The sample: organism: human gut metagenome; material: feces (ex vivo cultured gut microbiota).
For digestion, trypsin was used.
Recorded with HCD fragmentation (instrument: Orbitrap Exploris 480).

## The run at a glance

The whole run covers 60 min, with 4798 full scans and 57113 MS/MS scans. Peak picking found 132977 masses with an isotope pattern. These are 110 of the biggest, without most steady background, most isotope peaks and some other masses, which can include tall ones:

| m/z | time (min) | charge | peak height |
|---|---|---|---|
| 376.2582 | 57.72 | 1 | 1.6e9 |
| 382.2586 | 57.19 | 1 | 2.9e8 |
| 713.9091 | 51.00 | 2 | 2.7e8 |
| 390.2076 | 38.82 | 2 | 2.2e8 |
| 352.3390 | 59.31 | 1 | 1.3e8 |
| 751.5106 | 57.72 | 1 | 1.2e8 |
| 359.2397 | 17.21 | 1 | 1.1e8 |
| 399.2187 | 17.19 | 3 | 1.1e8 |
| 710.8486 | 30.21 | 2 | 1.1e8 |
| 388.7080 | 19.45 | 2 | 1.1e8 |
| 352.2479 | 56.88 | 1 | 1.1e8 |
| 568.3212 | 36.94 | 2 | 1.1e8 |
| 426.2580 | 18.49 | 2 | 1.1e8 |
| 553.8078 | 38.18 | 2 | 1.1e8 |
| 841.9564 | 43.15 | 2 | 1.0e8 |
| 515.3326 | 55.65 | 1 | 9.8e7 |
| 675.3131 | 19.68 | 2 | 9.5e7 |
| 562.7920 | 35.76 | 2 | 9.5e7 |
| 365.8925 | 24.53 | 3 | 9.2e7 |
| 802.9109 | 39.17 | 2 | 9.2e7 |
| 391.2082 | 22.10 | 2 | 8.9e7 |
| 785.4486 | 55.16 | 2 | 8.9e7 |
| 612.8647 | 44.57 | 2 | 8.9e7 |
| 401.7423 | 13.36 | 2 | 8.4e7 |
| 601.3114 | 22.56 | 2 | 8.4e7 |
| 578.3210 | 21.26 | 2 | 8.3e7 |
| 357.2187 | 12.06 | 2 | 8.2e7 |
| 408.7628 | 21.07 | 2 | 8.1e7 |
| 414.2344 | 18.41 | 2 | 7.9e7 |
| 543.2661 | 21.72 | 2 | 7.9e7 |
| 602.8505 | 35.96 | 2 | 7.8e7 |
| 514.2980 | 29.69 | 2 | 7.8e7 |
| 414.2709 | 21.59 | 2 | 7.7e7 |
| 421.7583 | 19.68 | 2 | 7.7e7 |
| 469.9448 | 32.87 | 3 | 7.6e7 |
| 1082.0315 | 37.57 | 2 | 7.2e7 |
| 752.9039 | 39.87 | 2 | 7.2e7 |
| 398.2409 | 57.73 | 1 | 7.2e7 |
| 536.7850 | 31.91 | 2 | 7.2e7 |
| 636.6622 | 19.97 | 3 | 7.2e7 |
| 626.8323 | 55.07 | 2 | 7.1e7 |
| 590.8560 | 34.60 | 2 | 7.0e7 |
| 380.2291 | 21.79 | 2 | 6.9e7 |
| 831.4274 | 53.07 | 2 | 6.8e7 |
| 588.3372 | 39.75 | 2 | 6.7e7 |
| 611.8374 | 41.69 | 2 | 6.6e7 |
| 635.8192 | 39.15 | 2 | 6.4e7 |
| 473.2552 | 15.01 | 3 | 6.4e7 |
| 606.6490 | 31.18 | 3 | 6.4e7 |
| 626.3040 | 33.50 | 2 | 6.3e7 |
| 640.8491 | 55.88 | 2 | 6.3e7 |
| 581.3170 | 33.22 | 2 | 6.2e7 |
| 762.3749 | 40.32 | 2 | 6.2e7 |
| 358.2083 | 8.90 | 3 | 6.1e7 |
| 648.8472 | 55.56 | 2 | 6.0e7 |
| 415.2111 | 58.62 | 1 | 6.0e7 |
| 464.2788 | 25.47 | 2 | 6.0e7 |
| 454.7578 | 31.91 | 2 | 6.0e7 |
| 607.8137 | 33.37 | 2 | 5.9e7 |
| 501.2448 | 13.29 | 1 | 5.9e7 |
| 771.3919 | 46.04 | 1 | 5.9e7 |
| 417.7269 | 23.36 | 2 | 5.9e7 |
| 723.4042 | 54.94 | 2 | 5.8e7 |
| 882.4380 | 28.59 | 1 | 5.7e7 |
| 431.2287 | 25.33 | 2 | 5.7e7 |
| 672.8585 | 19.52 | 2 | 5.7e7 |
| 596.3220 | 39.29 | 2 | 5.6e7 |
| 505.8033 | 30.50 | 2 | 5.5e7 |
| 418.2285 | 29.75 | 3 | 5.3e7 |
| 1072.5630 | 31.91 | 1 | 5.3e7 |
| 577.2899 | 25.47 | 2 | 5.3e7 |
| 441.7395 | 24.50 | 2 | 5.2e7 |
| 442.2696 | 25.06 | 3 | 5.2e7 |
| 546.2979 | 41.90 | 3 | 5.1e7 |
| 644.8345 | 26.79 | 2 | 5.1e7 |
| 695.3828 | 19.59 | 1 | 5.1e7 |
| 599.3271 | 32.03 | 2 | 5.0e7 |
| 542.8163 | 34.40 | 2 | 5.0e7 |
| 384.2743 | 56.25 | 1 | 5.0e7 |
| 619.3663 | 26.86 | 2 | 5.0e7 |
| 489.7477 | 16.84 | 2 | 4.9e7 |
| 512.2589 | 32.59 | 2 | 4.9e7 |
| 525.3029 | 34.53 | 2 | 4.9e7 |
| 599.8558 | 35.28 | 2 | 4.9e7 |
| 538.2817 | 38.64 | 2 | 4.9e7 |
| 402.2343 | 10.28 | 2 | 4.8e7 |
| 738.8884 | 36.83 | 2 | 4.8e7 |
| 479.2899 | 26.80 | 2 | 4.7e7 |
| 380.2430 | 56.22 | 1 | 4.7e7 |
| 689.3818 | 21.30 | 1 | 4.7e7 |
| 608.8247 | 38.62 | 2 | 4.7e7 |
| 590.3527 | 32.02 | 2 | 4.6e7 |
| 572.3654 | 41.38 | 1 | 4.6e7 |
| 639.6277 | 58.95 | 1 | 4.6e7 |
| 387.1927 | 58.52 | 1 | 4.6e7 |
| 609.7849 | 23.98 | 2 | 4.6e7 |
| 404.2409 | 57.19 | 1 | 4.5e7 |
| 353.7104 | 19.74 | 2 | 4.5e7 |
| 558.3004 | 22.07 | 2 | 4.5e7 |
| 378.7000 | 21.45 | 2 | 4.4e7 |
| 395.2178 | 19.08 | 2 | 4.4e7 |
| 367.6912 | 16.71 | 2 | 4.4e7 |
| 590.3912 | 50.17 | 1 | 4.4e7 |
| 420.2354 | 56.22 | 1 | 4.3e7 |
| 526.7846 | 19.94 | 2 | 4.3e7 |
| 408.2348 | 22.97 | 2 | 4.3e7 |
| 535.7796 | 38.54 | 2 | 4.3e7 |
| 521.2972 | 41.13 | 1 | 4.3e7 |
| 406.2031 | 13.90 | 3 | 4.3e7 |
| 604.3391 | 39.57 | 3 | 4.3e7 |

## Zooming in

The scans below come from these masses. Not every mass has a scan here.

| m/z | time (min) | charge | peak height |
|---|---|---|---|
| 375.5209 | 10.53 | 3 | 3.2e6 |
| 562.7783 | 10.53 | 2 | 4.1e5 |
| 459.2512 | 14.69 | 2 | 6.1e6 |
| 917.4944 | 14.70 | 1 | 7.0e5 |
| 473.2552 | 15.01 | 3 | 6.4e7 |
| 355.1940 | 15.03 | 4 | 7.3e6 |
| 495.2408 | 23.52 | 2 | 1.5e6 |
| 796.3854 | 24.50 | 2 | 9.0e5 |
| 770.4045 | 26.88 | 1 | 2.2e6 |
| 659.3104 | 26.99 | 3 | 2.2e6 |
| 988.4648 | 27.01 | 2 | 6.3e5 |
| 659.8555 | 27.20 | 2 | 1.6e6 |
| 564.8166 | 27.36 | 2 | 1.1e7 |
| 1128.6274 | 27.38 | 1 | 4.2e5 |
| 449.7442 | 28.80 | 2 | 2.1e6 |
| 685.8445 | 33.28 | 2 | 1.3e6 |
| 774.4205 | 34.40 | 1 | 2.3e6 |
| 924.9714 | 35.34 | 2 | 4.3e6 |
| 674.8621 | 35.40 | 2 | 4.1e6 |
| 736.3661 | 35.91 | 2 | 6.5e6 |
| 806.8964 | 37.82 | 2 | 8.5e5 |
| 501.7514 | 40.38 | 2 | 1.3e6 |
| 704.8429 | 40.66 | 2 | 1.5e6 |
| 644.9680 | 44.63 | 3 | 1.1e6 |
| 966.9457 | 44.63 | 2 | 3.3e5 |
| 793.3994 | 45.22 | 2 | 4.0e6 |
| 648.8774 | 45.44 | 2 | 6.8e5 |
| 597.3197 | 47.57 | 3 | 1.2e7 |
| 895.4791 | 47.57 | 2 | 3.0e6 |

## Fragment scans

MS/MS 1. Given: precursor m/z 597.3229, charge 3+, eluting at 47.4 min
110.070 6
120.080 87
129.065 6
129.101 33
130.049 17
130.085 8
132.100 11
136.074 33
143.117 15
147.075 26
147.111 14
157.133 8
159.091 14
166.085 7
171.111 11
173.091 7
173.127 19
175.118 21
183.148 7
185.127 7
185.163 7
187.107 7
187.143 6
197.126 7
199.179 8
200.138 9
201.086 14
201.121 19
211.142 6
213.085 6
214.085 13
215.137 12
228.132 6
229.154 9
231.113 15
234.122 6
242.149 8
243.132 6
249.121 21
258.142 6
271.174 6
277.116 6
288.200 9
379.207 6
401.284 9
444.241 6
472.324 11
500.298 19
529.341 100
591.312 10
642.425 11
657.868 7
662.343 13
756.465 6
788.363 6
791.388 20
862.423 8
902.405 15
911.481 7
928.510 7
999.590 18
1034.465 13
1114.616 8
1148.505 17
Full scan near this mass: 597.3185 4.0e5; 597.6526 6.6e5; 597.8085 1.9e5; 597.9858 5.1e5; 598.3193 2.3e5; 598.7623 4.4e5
Matches:
1) KSLDFAEAGDNIGALLR [near certain]
Peak assignments:
175.118 → y1
288.200 → y2
401.284 → y3
472.324 → y4
529.341 → y5
642.425 → y6
756.465 → y7
928.510 → y9
444.241 → b4
591.312 → b5
662.343 → b6
791.388 → b7
862.423 → b8
1034.465 → b10
1148.505 → b11
271.174 → y2-NH3
911.481 → y9-NH3
129.065 → internal AG
143.117 → internal IG-CO
157.133 → internal AL-CO
171.111 → internal IG
173.091 → internal AE-CO
173.127 → internal SL-CO
185.127 → internal AL
200.138 → internal NI-CO
201.086 → internal AE
201.121 → internal SL
228.132 → internal NI
242.149 → internal IGA
120.080 → F immonium

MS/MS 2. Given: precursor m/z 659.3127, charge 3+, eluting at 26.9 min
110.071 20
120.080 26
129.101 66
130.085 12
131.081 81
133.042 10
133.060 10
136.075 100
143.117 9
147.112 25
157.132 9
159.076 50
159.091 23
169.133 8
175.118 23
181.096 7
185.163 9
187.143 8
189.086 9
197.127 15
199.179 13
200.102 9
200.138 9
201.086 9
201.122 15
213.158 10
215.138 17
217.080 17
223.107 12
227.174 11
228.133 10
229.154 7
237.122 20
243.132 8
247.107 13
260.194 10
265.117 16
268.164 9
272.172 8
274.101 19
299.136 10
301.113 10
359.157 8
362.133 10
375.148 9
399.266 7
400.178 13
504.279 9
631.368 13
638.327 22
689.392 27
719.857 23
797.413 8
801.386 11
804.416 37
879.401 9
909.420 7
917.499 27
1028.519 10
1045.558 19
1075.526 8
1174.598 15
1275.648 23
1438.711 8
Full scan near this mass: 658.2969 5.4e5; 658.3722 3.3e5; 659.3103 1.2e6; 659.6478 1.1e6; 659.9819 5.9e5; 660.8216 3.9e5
Matches:
1) SADTYYTEQIDGKESIR [near certain]
Peak assignments:
175.118 → y1
504.279 → y4
689.392 → y6
804.416 → y7
917.499 → y8
1045.558 → y9
1174.598 → y10
1275.648 → y11
638.327 → y11++
1438.711 → y12
719.857 → y12++
801.386 → y13++
909.420 → y15++
159.076 → b2
274.101 → b3
375.148 → b4
131.081 → a2
189.086 → internal DT-CO
201.122 → internal SI
217.080 → internal DT
237.122 → internal TY-CO
247.107 → internal TY-H2O
265.117 → internal TY
359.157 → internal TEQ
136.075 → Y immonium

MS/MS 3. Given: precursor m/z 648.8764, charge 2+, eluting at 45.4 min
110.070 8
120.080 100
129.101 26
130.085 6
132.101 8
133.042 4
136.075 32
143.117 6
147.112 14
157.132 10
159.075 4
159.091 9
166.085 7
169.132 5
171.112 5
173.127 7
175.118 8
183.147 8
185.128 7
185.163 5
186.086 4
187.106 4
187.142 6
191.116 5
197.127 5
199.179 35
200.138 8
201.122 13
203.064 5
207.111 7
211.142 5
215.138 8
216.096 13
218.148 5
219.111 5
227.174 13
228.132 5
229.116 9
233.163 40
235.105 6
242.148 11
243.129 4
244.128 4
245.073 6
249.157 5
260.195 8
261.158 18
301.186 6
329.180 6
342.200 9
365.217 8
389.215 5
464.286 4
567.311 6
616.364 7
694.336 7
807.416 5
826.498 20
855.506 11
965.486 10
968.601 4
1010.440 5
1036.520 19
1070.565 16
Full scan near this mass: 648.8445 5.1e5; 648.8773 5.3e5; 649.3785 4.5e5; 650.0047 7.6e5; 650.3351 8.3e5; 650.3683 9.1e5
Matches:
1) LLDEPLGALDLK [near certain]
Peak assignments:
147.112 → y1
260.195 → y2
616.364 → y6
826.498 → y8
1070.565 → y10
227.174 → b2
342.200 → b3
129.101 → y1-H2O
130.085 → y1-NH3
199.179 → a2

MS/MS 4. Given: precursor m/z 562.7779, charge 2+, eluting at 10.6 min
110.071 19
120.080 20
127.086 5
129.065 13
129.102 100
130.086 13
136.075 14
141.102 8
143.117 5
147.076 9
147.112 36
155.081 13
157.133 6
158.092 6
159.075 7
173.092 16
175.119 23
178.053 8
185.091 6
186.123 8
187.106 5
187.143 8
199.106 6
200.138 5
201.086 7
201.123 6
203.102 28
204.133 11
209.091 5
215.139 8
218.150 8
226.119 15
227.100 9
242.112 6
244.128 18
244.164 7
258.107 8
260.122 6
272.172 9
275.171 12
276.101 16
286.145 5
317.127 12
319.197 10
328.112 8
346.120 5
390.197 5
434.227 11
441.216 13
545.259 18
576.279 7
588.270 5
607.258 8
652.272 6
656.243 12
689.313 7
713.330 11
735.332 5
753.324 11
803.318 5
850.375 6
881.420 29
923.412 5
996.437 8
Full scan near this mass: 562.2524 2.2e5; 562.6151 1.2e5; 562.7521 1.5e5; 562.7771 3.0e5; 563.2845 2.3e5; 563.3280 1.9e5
Matches:
1) KDPAHWDAGK [near certain]
Peak assignments:
147.112 → y1
204.133 → y2
275.171 → y3
390.197 → y4
576.279 → y5
713.330 → y6
881.420 → y8
441.216 → y8++
996.437 → y9
244.128 → b2
850.375 → b7
129.102 → y1-H2O
130.086 → y1-NH3
186.123 → y2-H2O
187.106 → y2-NH3
226.119 → b2-H2O
227.100 → b2-NH3
607.258 → internal PAHWD
110.071 → H immonium

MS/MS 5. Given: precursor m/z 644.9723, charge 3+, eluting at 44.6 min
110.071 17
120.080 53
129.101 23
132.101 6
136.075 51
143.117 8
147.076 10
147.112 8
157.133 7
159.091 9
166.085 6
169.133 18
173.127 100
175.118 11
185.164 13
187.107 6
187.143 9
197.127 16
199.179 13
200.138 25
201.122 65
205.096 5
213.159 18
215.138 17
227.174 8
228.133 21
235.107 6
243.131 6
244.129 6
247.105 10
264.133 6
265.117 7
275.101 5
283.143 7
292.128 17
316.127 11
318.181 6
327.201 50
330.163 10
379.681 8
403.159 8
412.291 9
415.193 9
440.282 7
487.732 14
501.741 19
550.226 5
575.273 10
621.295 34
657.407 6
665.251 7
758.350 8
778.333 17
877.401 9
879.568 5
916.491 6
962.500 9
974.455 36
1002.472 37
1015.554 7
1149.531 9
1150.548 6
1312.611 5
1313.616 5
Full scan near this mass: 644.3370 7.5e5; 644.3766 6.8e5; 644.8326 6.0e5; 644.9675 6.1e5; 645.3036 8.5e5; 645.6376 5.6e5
Matches:
1) SLEYQYFPFHPEGYR [near certain]
Peak assignments:
175.118 → y1
758.350 → y6
379.681 → y6++
1002.472 → y8
501.741 → y8++
1149.531 → y9
575.273 → y9++
201.122 → b2
330.163 → b3
173.127 → a2
215.138 → internal LE-CO
243.131 → internal LE
264.133 → internal YQ-CO
292.128 → internal YQ
110.071 → H immonium
120.080 → F immonium
136.075 → Y immonium

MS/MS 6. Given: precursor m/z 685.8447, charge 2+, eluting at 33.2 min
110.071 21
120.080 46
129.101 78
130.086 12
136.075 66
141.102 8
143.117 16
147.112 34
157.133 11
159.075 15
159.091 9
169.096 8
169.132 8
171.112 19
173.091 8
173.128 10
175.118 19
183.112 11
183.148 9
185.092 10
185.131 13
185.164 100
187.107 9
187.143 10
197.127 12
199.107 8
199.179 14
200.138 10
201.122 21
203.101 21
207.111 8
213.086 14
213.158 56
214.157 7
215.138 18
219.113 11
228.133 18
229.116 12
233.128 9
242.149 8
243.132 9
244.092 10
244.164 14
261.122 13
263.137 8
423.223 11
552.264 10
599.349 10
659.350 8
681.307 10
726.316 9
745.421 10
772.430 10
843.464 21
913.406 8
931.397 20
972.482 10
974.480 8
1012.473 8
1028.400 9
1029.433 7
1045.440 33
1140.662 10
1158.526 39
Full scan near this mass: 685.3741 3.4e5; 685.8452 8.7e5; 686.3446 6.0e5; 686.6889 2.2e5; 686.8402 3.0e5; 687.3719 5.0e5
Matches:
1) VIINSYEEFEK [near certain]
Peak assignments:
147.112 → y1
423.223 → y3
552.264 → y4
681.307 → y5
931.397 → y7
1045.440 → y8
1158.526 → y9
213.158 → b2
129.101 → y1-H2O
130.086 → y1-NH3
185.164 → a2
200.138 → internal IN-CO
228.133 → internal IN
120.080 → F immonium
136.075 → Y immonium

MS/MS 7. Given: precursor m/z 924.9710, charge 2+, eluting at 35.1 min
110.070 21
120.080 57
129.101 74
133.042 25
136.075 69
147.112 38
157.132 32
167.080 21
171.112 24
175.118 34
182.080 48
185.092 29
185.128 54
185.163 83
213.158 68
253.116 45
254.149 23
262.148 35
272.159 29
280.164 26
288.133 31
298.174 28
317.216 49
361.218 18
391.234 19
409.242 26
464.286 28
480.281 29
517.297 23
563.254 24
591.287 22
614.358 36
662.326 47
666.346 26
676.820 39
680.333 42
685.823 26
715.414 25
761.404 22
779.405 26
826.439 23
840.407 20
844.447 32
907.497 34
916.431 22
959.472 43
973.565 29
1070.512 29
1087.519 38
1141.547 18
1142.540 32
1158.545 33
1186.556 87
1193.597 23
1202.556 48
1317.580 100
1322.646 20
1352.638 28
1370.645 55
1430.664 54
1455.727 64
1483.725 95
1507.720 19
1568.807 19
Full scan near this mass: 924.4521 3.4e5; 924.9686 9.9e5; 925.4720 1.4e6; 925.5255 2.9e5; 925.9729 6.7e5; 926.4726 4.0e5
Matches:
1) VLENAEGDRTTPSIIAY [near certain]
Peak assignments:
182.080 → y1
253.116 → y2
1193.597 → y11
1322.646 → y12
1507.720 → y14
213.158 → b2
1186.556 → b11
1370.645 → b13
685.823 → b13++
1483.725 → b14
1352.638 → b13-H2O
676.820 → b13-H2O++
185.163 → a2
1455.727 → a14
280.164 → internal PSI-H2O
298.174 → internal PSI
136.075 → Y immonium

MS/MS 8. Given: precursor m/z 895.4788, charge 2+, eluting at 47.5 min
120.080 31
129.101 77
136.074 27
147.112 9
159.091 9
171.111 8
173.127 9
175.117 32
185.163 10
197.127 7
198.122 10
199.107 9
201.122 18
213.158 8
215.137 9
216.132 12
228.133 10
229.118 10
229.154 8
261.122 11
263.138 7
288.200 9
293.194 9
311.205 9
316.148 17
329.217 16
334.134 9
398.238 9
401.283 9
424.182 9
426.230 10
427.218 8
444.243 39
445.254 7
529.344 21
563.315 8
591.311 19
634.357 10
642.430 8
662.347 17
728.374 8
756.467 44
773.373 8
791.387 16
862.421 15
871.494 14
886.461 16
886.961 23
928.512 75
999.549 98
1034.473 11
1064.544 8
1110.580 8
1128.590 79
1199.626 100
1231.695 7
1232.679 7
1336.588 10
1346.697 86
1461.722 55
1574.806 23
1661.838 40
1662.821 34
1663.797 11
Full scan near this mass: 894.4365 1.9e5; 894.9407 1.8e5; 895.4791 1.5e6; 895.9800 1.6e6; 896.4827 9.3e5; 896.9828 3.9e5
The same neutral mass as scan 1, in a different charge state and at about the same time. Recurring here: that scan's b10, y1, y2, y3, y5, y6, y7 and y9.
Matches:
1) KSLDFAEAGDNIGALLR [near certain]
Peak assignments:
175.117 → y1
288.200 → y2
401.283 → y3
529.344 → y5
642.430 → y6
756.467 → y7
871.494 → y8
928.512 → y9
999.549 → y10
1128.590 → y11
1199.626 → y12
1346.697 → y13
1461.722 → y14
1574.806 → y15
1661.838 → y16
216.132 → b2
329.217 → b3
444.243 → b4
591.311 → b5
662.347 → b6
791.387 → b7
862.421 → b8
1034.473 → b10
1110.580 → y11-H2O
198.122 → b2-H2O
199.107 → b2-NH3
311.205 → b3-H2O
426.230 → b4-H2O
427.218 → b4-NH3
773.373 → b7-H2O
563.315 → a5
886.461 → parent-H2O++
886.961 → parent-NH3++
171.111 → internal IG
173.127 → internal SL-CO
201.122 → internal SL
228.133 → internal NI
229.118 → internal LD
316.148 → internal SLD
120.080 → F immonium

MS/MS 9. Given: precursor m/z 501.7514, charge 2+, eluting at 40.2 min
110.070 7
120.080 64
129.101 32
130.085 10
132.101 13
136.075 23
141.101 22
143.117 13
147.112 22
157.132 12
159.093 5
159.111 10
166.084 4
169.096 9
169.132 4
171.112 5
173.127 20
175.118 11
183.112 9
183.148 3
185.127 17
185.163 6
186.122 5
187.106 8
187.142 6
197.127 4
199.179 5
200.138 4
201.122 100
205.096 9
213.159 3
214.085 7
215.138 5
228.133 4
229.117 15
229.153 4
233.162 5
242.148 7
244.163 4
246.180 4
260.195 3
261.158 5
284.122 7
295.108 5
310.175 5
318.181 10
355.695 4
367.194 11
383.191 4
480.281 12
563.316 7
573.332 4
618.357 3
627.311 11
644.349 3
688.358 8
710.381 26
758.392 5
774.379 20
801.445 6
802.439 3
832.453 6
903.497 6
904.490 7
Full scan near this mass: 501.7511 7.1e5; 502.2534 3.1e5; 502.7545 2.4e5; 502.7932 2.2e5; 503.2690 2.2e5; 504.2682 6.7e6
Matches:
1) DLFM[+15.9949]LGYK [near certain]
Peak assignments:
147.112 → y1
310.175 → y2
367.194 → y3
480.281 → y4
627.311 → y5
774.379 → y6
229.117 → b2
129.101 → y1-H2O
130.085 → y1-NH3
563.316 → y5-CH4SO
710.381 → y6-CH4SO
201.122 → a2
143.117 → internal LG-CO
171.112 → internal LG
233.162 → internal LF-CO
261.158 → internal LF
295.108 → internal FM[+15.9949]
120.080 → F immonium
136.075 → Y immonium

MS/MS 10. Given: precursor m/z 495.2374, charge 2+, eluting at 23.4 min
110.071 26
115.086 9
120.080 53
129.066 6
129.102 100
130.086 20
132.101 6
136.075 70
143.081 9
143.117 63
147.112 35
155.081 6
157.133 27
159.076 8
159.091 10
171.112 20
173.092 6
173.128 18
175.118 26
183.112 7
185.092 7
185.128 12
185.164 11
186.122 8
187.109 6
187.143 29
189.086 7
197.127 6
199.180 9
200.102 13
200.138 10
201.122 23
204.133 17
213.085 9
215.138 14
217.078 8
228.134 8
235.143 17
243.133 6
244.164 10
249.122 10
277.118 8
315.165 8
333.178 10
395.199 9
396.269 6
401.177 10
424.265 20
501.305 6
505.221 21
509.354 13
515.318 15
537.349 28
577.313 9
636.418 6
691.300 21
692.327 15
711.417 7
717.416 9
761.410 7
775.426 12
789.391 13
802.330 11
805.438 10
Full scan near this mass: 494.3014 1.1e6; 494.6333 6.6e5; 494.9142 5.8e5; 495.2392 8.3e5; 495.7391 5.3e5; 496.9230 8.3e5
Matches:
1) GLQWGDEGK [near certain]
Peak assignments:
147.112 → y1
204.133 → y2
333.178 → y3
505.221 → y5
691.300 → y6
171.112 → b2
129.102 → y1-H2O
130.086 → y1-NH3
186.122 → y2-H2O
187.109 → y2-NH3
315.165 → y3-H2O
802.330 → y7-NH3
401.177 → y7-H2O++
143.117 → a2
159.091 → W immonium

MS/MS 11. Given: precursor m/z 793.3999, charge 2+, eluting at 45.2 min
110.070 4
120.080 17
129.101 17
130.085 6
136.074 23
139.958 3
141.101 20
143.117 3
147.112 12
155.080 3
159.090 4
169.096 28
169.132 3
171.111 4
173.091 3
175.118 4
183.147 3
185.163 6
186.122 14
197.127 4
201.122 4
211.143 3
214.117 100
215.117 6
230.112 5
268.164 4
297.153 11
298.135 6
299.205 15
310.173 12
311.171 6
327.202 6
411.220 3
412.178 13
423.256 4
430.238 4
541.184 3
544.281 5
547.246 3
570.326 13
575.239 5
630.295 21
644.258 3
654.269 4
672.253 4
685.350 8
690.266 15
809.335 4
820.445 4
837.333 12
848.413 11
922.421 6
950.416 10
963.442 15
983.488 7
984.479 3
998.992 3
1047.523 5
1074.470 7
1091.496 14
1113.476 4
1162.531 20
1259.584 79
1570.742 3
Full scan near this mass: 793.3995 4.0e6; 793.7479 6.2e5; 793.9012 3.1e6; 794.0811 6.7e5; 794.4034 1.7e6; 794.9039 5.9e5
Matches:
1) GGVIPAQDYDFLYK [near certain]
Peak assignments:
147.112 → y1
310.173 → y2
423.256 → y3
570.326 → y4
685.350 → y5
848.413 → y6
963.442 → y7
1091.496 → y8
1162.531 → y9
1259.584 → y10
630.295 → y10++
214.117 → b3
327.202 → b4
129.101 → y1-H2O
130.085 → y1-NH3
1074.470 → y8-NH3
186.122 → a3
299.205 → a4
141.101 → internal PA-CO
169.096 → internal PA
183.147 → internal IP-CO
211.143 → internal IP
297.153 → internal PAQ
412.178 → internal PAQD
541.184 → internal DYDF
575.239 → internal PAQDY
690.266 → internal PAQDYD
120.080 → F immonium
136.074 → Y immonium

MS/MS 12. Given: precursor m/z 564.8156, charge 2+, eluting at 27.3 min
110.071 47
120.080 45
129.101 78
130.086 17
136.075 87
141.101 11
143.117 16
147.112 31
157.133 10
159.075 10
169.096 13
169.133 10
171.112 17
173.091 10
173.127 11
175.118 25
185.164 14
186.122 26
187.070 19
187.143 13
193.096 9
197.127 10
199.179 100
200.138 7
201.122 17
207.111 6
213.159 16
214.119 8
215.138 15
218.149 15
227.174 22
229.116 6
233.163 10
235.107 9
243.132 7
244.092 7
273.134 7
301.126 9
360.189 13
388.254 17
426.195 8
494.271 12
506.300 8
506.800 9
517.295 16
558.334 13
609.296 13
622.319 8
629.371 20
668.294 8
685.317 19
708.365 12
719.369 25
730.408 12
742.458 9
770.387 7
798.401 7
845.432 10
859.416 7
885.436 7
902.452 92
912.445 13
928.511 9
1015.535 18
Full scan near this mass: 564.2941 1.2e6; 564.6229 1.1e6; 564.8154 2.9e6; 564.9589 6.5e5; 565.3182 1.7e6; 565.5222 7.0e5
Matches:
1) LLGDNVEGIAK [near certain]
Peak assignments:
147.112 → y1
218.149 → y2
388.254 → y4
517.295 → y5
730.408 → y7
845.432 → y8
902.452 → y9
1015.535 → y10
227.174 → b2
798.401 → b8
129.101 → y1-H2O
130.086 → y1-NH3
200.138 → y2-H2O
201.122 → y2-NH3
199.179 → a2

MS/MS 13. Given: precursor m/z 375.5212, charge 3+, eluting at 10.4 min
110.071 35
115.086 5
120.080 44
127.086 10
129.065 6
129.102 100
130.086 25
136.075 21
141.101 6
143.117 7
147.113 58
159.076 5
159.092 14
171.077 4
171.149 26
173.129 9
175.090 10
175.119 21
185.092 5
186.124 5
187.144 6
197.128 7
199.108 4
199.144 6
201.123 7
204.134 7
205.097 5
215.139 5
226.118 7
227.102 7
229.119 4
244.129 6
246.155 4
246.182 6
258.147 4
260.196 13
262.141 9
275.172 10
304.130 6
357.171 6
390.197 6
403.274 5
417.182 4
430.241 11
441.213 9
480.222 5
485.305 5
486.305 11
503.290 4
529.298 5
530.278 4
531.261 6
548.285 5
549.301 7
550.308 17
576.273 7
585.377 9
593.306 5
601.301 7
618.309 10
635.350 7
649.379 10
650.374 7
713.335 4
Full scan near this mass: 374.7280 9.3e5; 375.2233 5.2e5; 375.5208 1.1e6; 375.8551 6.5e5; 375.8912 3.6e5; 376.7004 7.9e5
The same neutral mass as scan 4, in a different charge state and at about the same time. The peaks in common include that scan's b2, y1, y2, y3, y4, y5, y6 and y8++.
Matches:
1) KDPAHWDAGK [near certain]
Peak assignments:
147.113 → y1
204.134 → y2
275.172 → y3
390.197 → y4
576.273 → y5
713.335 → y6
357.171 → y6++
441.213 → y8++
244.129 → b2
129.102 → y1-H2O
130.086 → y1-NH3
186.124 → y2-H2O
258.147 → y3-NH3
226.118 → b2-H2O
227.102 → b2-NH3
531.261 → b5-H2O
417.182 → b7-NH3++
110.071 → H immonium
159.092 → W immonium

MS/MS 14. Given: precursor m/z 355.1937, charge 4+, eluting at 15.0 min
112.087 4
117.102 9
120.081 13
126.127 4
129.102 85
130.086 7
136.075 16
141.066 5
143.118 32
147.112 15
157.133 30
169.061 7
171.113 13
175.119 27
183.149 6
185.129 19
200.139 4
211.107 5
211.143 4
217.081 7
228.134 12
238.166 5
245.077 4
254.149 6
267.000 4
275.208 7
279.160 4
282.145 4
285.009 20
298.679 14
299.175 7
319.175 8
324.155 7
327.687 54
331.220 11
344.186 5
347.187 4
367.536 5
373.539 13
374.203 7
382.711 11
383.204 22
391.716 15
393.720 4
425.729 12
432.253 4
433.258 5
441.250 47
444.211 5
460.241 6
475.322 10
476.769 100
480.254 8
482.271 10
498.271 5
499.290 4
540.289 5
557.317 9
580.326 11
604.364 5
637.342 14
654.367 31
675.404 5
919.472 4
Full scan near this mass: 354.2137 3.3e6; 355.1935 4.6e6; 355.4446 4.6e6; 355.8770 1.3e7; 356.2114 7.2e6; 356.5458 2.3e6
Matches:
1) EGLAKDEAESLKK [very likely]
Peak assignments:
147.112 → y1
275.208 → y2
475.322 → y4
238.166 → y4++
604.364 → y5
675.404 → y6
919.472 → y8
460.241 → y8++
373.539 → y10+++
499.290 → b5
129.102 → y1-H2O
130.086 → y1-NH3
393.720 → y7-H2O++
169.061 → b2-H2O
282.145 → b3-H2O

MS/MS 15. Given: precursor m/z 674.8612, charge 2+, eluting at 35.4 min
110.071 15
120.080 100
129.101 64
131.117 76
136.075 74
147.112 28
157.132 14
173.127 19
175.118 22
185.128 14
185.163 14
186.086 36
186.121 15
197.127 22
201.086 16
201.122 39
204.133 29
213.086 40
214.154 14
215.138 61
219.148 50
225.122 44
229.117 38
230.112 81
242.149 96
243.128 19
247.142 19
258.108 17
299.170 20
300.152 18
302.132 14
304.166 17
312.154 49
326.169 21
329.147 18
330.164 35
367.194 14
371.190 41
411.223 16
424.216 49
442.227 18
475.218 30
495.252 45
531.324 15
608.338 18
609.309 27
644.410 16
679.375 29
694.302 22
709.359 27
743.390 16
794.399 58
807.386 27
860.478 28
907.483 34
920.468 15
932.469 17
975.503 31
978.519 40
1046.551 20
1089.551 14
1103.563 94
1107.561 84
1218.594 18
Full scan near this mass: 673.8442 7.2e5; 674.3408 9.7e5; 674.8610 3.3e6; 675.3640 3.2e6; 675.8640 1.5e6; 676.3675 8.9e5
Matches:
1) IQEAIDALAGYGK [near certain]
Peak assignments:
147.112 → y1
204.133 → y2
367.194 → y3
424.216 → y4
495.252 → y5
608.338 → y6
679.375 → y7
794.399 → y8
907.483 → y9
978.519 → y10
1107.561 → y11
242.149 → b2
371.190 → b3
442.227 → b4
129.101 → y1-H2O
186.121 → y2-H2O
1089.551 → y11-H2O
1218.594 → y12-NH3
609.309 → y12-H2O++
225.122 → b2-NH3
214.154 → a2
300.152 → internal AID
136.075 → Y immonium

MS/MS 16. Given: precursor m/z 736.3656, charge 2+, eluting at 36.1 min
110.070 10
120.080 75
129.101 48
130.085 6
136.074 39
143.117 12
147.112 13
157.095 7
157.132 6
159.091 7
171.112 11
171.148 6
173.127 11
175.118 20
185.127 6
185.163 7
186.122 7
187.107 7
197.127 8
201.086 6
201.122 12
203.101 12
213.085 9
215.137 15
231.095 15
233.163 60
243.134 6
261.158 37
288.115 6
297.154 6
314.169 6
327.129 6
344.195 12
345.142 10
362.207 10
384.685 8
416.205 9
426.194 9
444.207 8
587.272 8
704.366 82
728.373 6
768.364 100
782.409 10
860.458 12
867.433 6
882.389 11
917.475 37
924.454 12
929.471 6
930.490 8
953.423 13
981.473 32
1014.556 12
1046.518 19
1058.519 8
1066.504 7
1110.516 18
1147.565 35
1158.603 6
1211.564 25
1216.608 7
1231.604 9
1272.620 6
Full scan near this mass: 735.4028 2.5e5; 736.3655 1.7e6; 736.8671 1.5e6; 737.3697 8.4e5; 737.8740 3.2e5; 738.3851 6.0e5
Matches:
1) FLTEGGVPFTM[+15.9949]TR [near certain]
Peak assignments:
175.118 → y1
768.364 → y6
384.685 → y6++
867.433 → y7
924.454 → y8
981.473 → y9
1110.516 → y10
1211.564 → y11
261.158 → b2
362.207 → b3
704.366 → y6-CH4SO
860.458 → y8-CH4SO
917.475 → y9-CH4SO
1046.518 → y10-CH4SO
1147.565 → y11-CH4SO
344.195 → b3-H2O
587.272 → b6-H2O
233.163 → a2
129.101 → internal GV-CO
157.095 → internal GV
197.127 → internal VP
203.101 → internal TE-CO
213.085 → internal TE-H2O
215.137 → internal LT
231.095 → internal TE
288.115 → internal TEG
120.080 → F immonium

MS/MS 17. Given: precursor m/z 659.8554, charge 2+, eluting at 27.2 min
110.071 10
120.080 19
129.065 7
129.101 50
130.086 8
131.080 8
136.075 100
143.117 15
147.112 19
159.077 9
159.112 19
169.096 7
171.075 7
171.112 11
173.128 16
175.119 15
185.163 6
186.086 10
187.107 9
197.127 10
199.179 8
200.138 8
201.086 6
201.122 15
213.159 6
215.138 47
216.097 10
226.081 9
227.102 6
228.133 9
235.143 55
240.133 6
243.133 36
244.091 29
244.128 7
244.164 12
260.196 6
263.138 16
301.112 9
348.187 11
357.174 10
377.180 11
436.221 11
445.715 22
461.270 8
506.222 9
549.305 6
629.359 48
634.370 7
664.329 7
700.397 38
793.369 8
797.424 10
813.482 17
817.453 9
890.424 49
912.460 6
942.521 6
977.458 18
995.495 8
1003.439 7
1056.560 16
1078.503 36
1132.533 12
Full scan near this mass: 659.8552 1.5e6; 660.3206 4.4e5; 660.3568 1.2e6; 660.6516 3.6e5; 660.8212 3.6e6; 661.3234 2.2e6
Matches:
1) YVNEIAPALNSK [near certain]
Peak assignments:
147.112 → y1
348.187 → y3
461.270 → y4
629.359 → y6
700.397 → y7
813.482 → y8
942.521 → y9
1056.560 → y10
263.138 → b2
377.180 → b3
506.222 → b4
129.101 → y1-H2O
130.086 → y1-NH3
235.143 → a2
240.133 → internal APA
357.174 → internal NEI
136.075 → Y immonium

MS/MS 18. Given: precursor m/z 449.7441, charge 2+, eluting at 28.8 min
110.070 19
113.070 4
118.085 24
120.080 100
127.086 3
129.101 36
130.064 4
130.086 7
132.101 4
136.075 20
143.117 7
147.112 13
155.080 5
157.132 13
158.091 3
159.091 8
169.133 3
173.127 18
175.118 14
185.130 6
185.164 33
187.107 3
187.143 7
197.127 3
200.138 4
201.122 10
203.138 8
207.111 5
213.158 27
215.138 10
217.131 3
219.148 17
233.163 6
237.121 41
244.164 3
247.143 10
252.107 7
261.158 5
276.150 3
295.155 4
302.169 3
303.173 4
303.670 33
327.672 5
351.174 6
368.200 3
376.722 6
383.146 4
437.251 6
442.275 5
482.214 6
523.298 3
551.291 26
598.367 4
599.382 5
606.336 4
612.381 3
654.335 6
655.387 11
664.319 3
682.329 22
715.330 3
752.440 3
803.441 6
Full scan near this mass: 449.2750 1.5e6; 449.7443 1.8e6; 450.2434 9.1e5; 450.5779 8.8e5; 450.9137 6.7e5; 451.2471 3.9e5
Matches:
1) SLVHNMVV [very likely]
Peak assignments:
118.085 → y1
201.122 → b2
437.251 → b4
551.291 → b5
276.150 → b5++
682.329 → b6
664.319 → b6-H2O
173.127 → a2
523.298 → a5
654.335 → a6
110.070 → H immonium

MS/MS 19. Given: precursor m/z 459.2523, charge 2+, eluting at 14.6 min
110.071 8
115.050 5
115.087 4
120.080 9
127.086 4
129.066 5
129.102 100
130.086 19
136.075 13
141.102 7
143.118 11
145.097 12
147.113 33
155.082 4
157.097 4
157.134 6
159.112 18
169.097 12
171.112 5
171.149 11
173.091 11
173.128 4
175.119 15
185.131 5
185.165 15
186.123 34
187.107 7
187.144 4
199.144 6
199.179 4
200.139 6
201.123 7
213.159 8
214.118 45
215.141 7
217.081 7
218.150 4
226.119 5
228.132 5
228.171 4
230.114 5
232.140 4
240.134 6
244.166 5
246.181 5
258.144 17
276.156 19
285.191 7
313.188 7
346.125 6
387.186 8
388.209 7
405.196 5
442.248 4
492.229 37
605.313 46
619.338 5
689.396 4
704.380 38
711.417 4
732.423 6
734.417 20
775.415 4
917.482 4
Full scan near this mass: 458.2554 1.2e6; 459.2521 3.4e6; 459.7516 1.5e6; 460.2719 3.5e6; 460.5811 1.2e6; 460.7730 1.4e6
Matches:
1) GGVVISEEK [near certain]
Peak assignments:
147.113 → y1
276.156 → y2
405.196 → y3
492.229 → y4
605.313 → y5
704.380 → y6
115.050 → b2
214.118 → b3
313.188 → b4
129.102 → y1-H2O
130.086 → y1-NH3
258.144 → y2-H2O
387.186 → y3-H2O
186.123 → a3
285.191 → a4
157.097 → internal GV
171.149 → internal VV-CO
173.128 → internal IS-CO
185.165 → internal VI-CO
199.144 → internal VV
201.123 → internal IS
213.159 → internal VI
217.081 → internal SE
346.125 → internal SEE

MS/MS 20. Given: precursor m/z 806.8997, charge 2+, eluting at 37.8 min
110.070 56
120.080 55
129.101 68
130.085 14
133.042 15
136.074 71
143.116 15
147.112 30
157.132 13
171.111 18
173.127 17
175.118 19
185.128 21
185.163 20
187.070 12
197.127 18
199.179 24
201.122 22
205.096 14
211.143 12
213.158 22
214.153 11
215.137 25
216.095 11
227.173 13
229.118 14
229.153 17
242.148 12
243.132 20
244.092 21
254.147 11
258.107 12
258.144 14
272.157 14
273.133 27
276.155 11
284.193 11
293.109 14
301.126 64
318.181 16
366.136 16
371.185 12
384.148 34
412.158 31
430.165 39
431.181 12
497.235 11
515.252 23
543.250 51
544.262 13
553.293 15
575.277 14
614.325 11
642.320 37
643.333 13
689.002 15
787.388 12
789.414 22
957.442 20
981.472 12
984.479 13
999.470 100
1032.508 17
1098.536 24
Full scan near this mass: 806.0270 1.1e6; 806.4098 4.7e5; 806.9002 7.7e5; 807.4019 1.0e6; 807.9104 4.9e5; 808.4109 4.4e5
Matches:
1) ENTGLVPDAYFSATK [very likely]
Peak assignments:
147.112 → y1
553.293 → y5
787.388 → y7
999.470 → y9
1098.536 → y10
244.092 → b2
129.101 → y1-H2O
130.085 → y1-NH3
981.472 → y9-H2O
384.148 → b4-H2O
497.235 → b5-H2O
216.095 → a2
254.147 → internal TGL-H2O
272.157 → internal TGL
120.080 → F immonium
136.074 → Y immonium

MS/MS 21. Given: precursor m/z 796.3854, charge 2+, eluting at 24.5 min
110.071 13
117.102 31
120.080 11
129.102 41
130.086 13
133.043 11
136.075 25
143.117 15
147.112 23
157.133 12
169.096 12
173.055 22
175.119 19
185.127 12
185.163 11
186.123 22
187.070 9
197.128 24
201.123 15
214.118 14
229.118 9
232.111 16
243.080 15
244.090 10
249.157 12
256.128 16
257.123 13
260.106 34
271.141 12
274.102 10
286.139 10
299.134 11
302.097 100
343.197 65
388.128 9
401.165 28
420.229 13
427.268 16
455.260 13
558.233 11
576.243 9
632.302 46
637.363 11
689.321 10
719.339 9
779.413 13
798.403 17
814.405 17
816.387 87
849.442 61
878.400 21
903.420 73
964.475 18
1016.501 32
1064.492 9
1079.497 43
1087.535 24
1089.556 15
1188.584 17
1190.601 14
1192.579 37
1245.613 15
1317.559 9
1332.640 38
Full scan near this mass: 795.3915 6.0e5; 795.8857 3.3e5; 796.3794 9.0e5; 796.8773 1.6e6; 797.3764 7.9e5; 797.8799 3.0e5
Matches:
1) VC[+57.0215]SGTALSPSPDC[+57.0215]LK [very likely]
Peak assignments:
147.112 → y1
420.229 → y3
632.302 → y5
719.339 → y6
816.387 → y7
903.420 → y8
1016.501 → y9
1087.535 → y10
1188.584 → y11
1245.613 → y12
1332.640 → y13
260.106 → b2
576.243 → b6
689.321 → b7
129.102 → y1-H2O
130.086 → y1-NH3
558.233 → b6-H2O
232.111 → a2
343.197 → internal GTAL
133.043 → C(cam) immonium

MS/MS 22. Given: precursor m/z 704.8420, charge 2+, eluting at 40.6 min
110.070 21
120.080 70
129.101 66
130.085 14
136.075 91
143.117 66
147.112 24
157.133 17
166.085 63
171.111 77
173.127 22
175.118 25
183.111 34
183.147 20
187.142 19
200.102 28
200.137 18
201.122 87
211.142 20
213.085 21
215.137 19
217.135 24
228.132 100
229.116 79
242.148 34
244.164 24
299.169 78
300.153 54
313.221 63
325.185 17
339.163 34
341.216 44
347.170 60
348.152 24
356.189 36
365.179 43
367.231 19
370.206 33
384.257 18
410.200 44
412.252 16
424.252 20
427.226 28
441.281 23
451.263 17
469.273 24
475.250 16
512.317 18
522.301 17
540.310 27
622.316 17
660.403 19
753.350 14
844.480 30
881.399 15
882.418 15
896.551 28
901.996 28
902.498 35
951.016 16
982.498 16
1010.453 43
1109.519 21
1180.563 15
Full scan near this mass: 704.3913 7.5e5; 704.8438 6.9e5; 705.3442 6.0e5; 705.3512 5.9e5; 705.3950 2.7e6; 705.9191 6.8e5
Matches: none found

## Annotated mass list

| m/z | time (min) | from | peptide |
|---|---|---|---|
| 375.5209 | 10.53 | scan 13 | KDPAHWDAGK |
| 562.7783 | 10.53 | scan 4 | KDPAHWDAGK |
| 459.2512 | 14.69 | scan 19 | GGVVISEEK |
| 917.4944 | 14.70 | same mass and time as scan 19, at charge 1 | GGVVISEEK |
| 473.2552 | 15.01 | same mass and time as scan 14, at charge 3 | EGLAKDEAESLKK |
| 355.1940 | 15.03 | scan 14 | EGLAKDEAESLKK |
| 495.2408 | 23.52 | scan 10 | GLQWGDEGK |
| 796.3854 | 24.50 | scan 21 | VC[+57.0215]SGTALSPSPDC[+57.0215]LK |
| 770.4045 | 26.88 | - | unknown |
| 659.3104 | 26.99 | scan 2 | SADTYYTEQIDGKESIR |
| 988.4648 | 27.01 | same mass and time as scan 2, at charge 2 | SADTYYTEQIDGKESIR |
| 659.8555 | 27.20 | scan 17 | YVNEIAPALNSK |
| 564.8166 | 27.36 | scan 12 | LLGDNVEGIAK |
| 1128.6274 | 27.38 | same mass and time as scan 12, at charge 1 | LLGDNVEGIAK |
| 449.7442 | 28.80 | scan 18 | SLVHNMVV |
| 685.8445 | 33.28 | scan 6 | VIINSYEEFEK |
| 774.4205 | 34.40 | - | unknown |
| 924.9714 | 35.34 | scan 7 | VLENAEGDRTTPSIIAY |
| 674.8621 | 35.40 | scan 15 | IQEAIDALAGYGK |
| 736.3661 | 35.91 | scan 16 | FLTEGGVPFTM[+15.9949]TR |
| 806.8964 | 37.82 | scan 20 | ENTGLVPDAYFSATK |
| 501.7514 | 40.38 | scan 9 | DLFM[+15.9949]LGYK |
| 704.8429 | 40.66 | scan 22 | unknown |
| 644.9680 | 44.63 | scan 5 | SLEYQYFPFHPEGYR |
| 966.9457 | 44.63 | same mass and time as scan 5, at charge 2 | SLEYQYFPFHPEGYR |
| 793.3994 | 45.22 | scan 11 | GGVIPAQDYDFLYK |
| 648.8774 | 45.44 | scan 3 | LLDEPLGALDLK |
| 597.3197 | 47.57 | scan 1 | KSLDFAEAGDNIGALLR |
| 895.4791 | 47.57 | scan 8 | KSLDFAEAGDNIGALLR |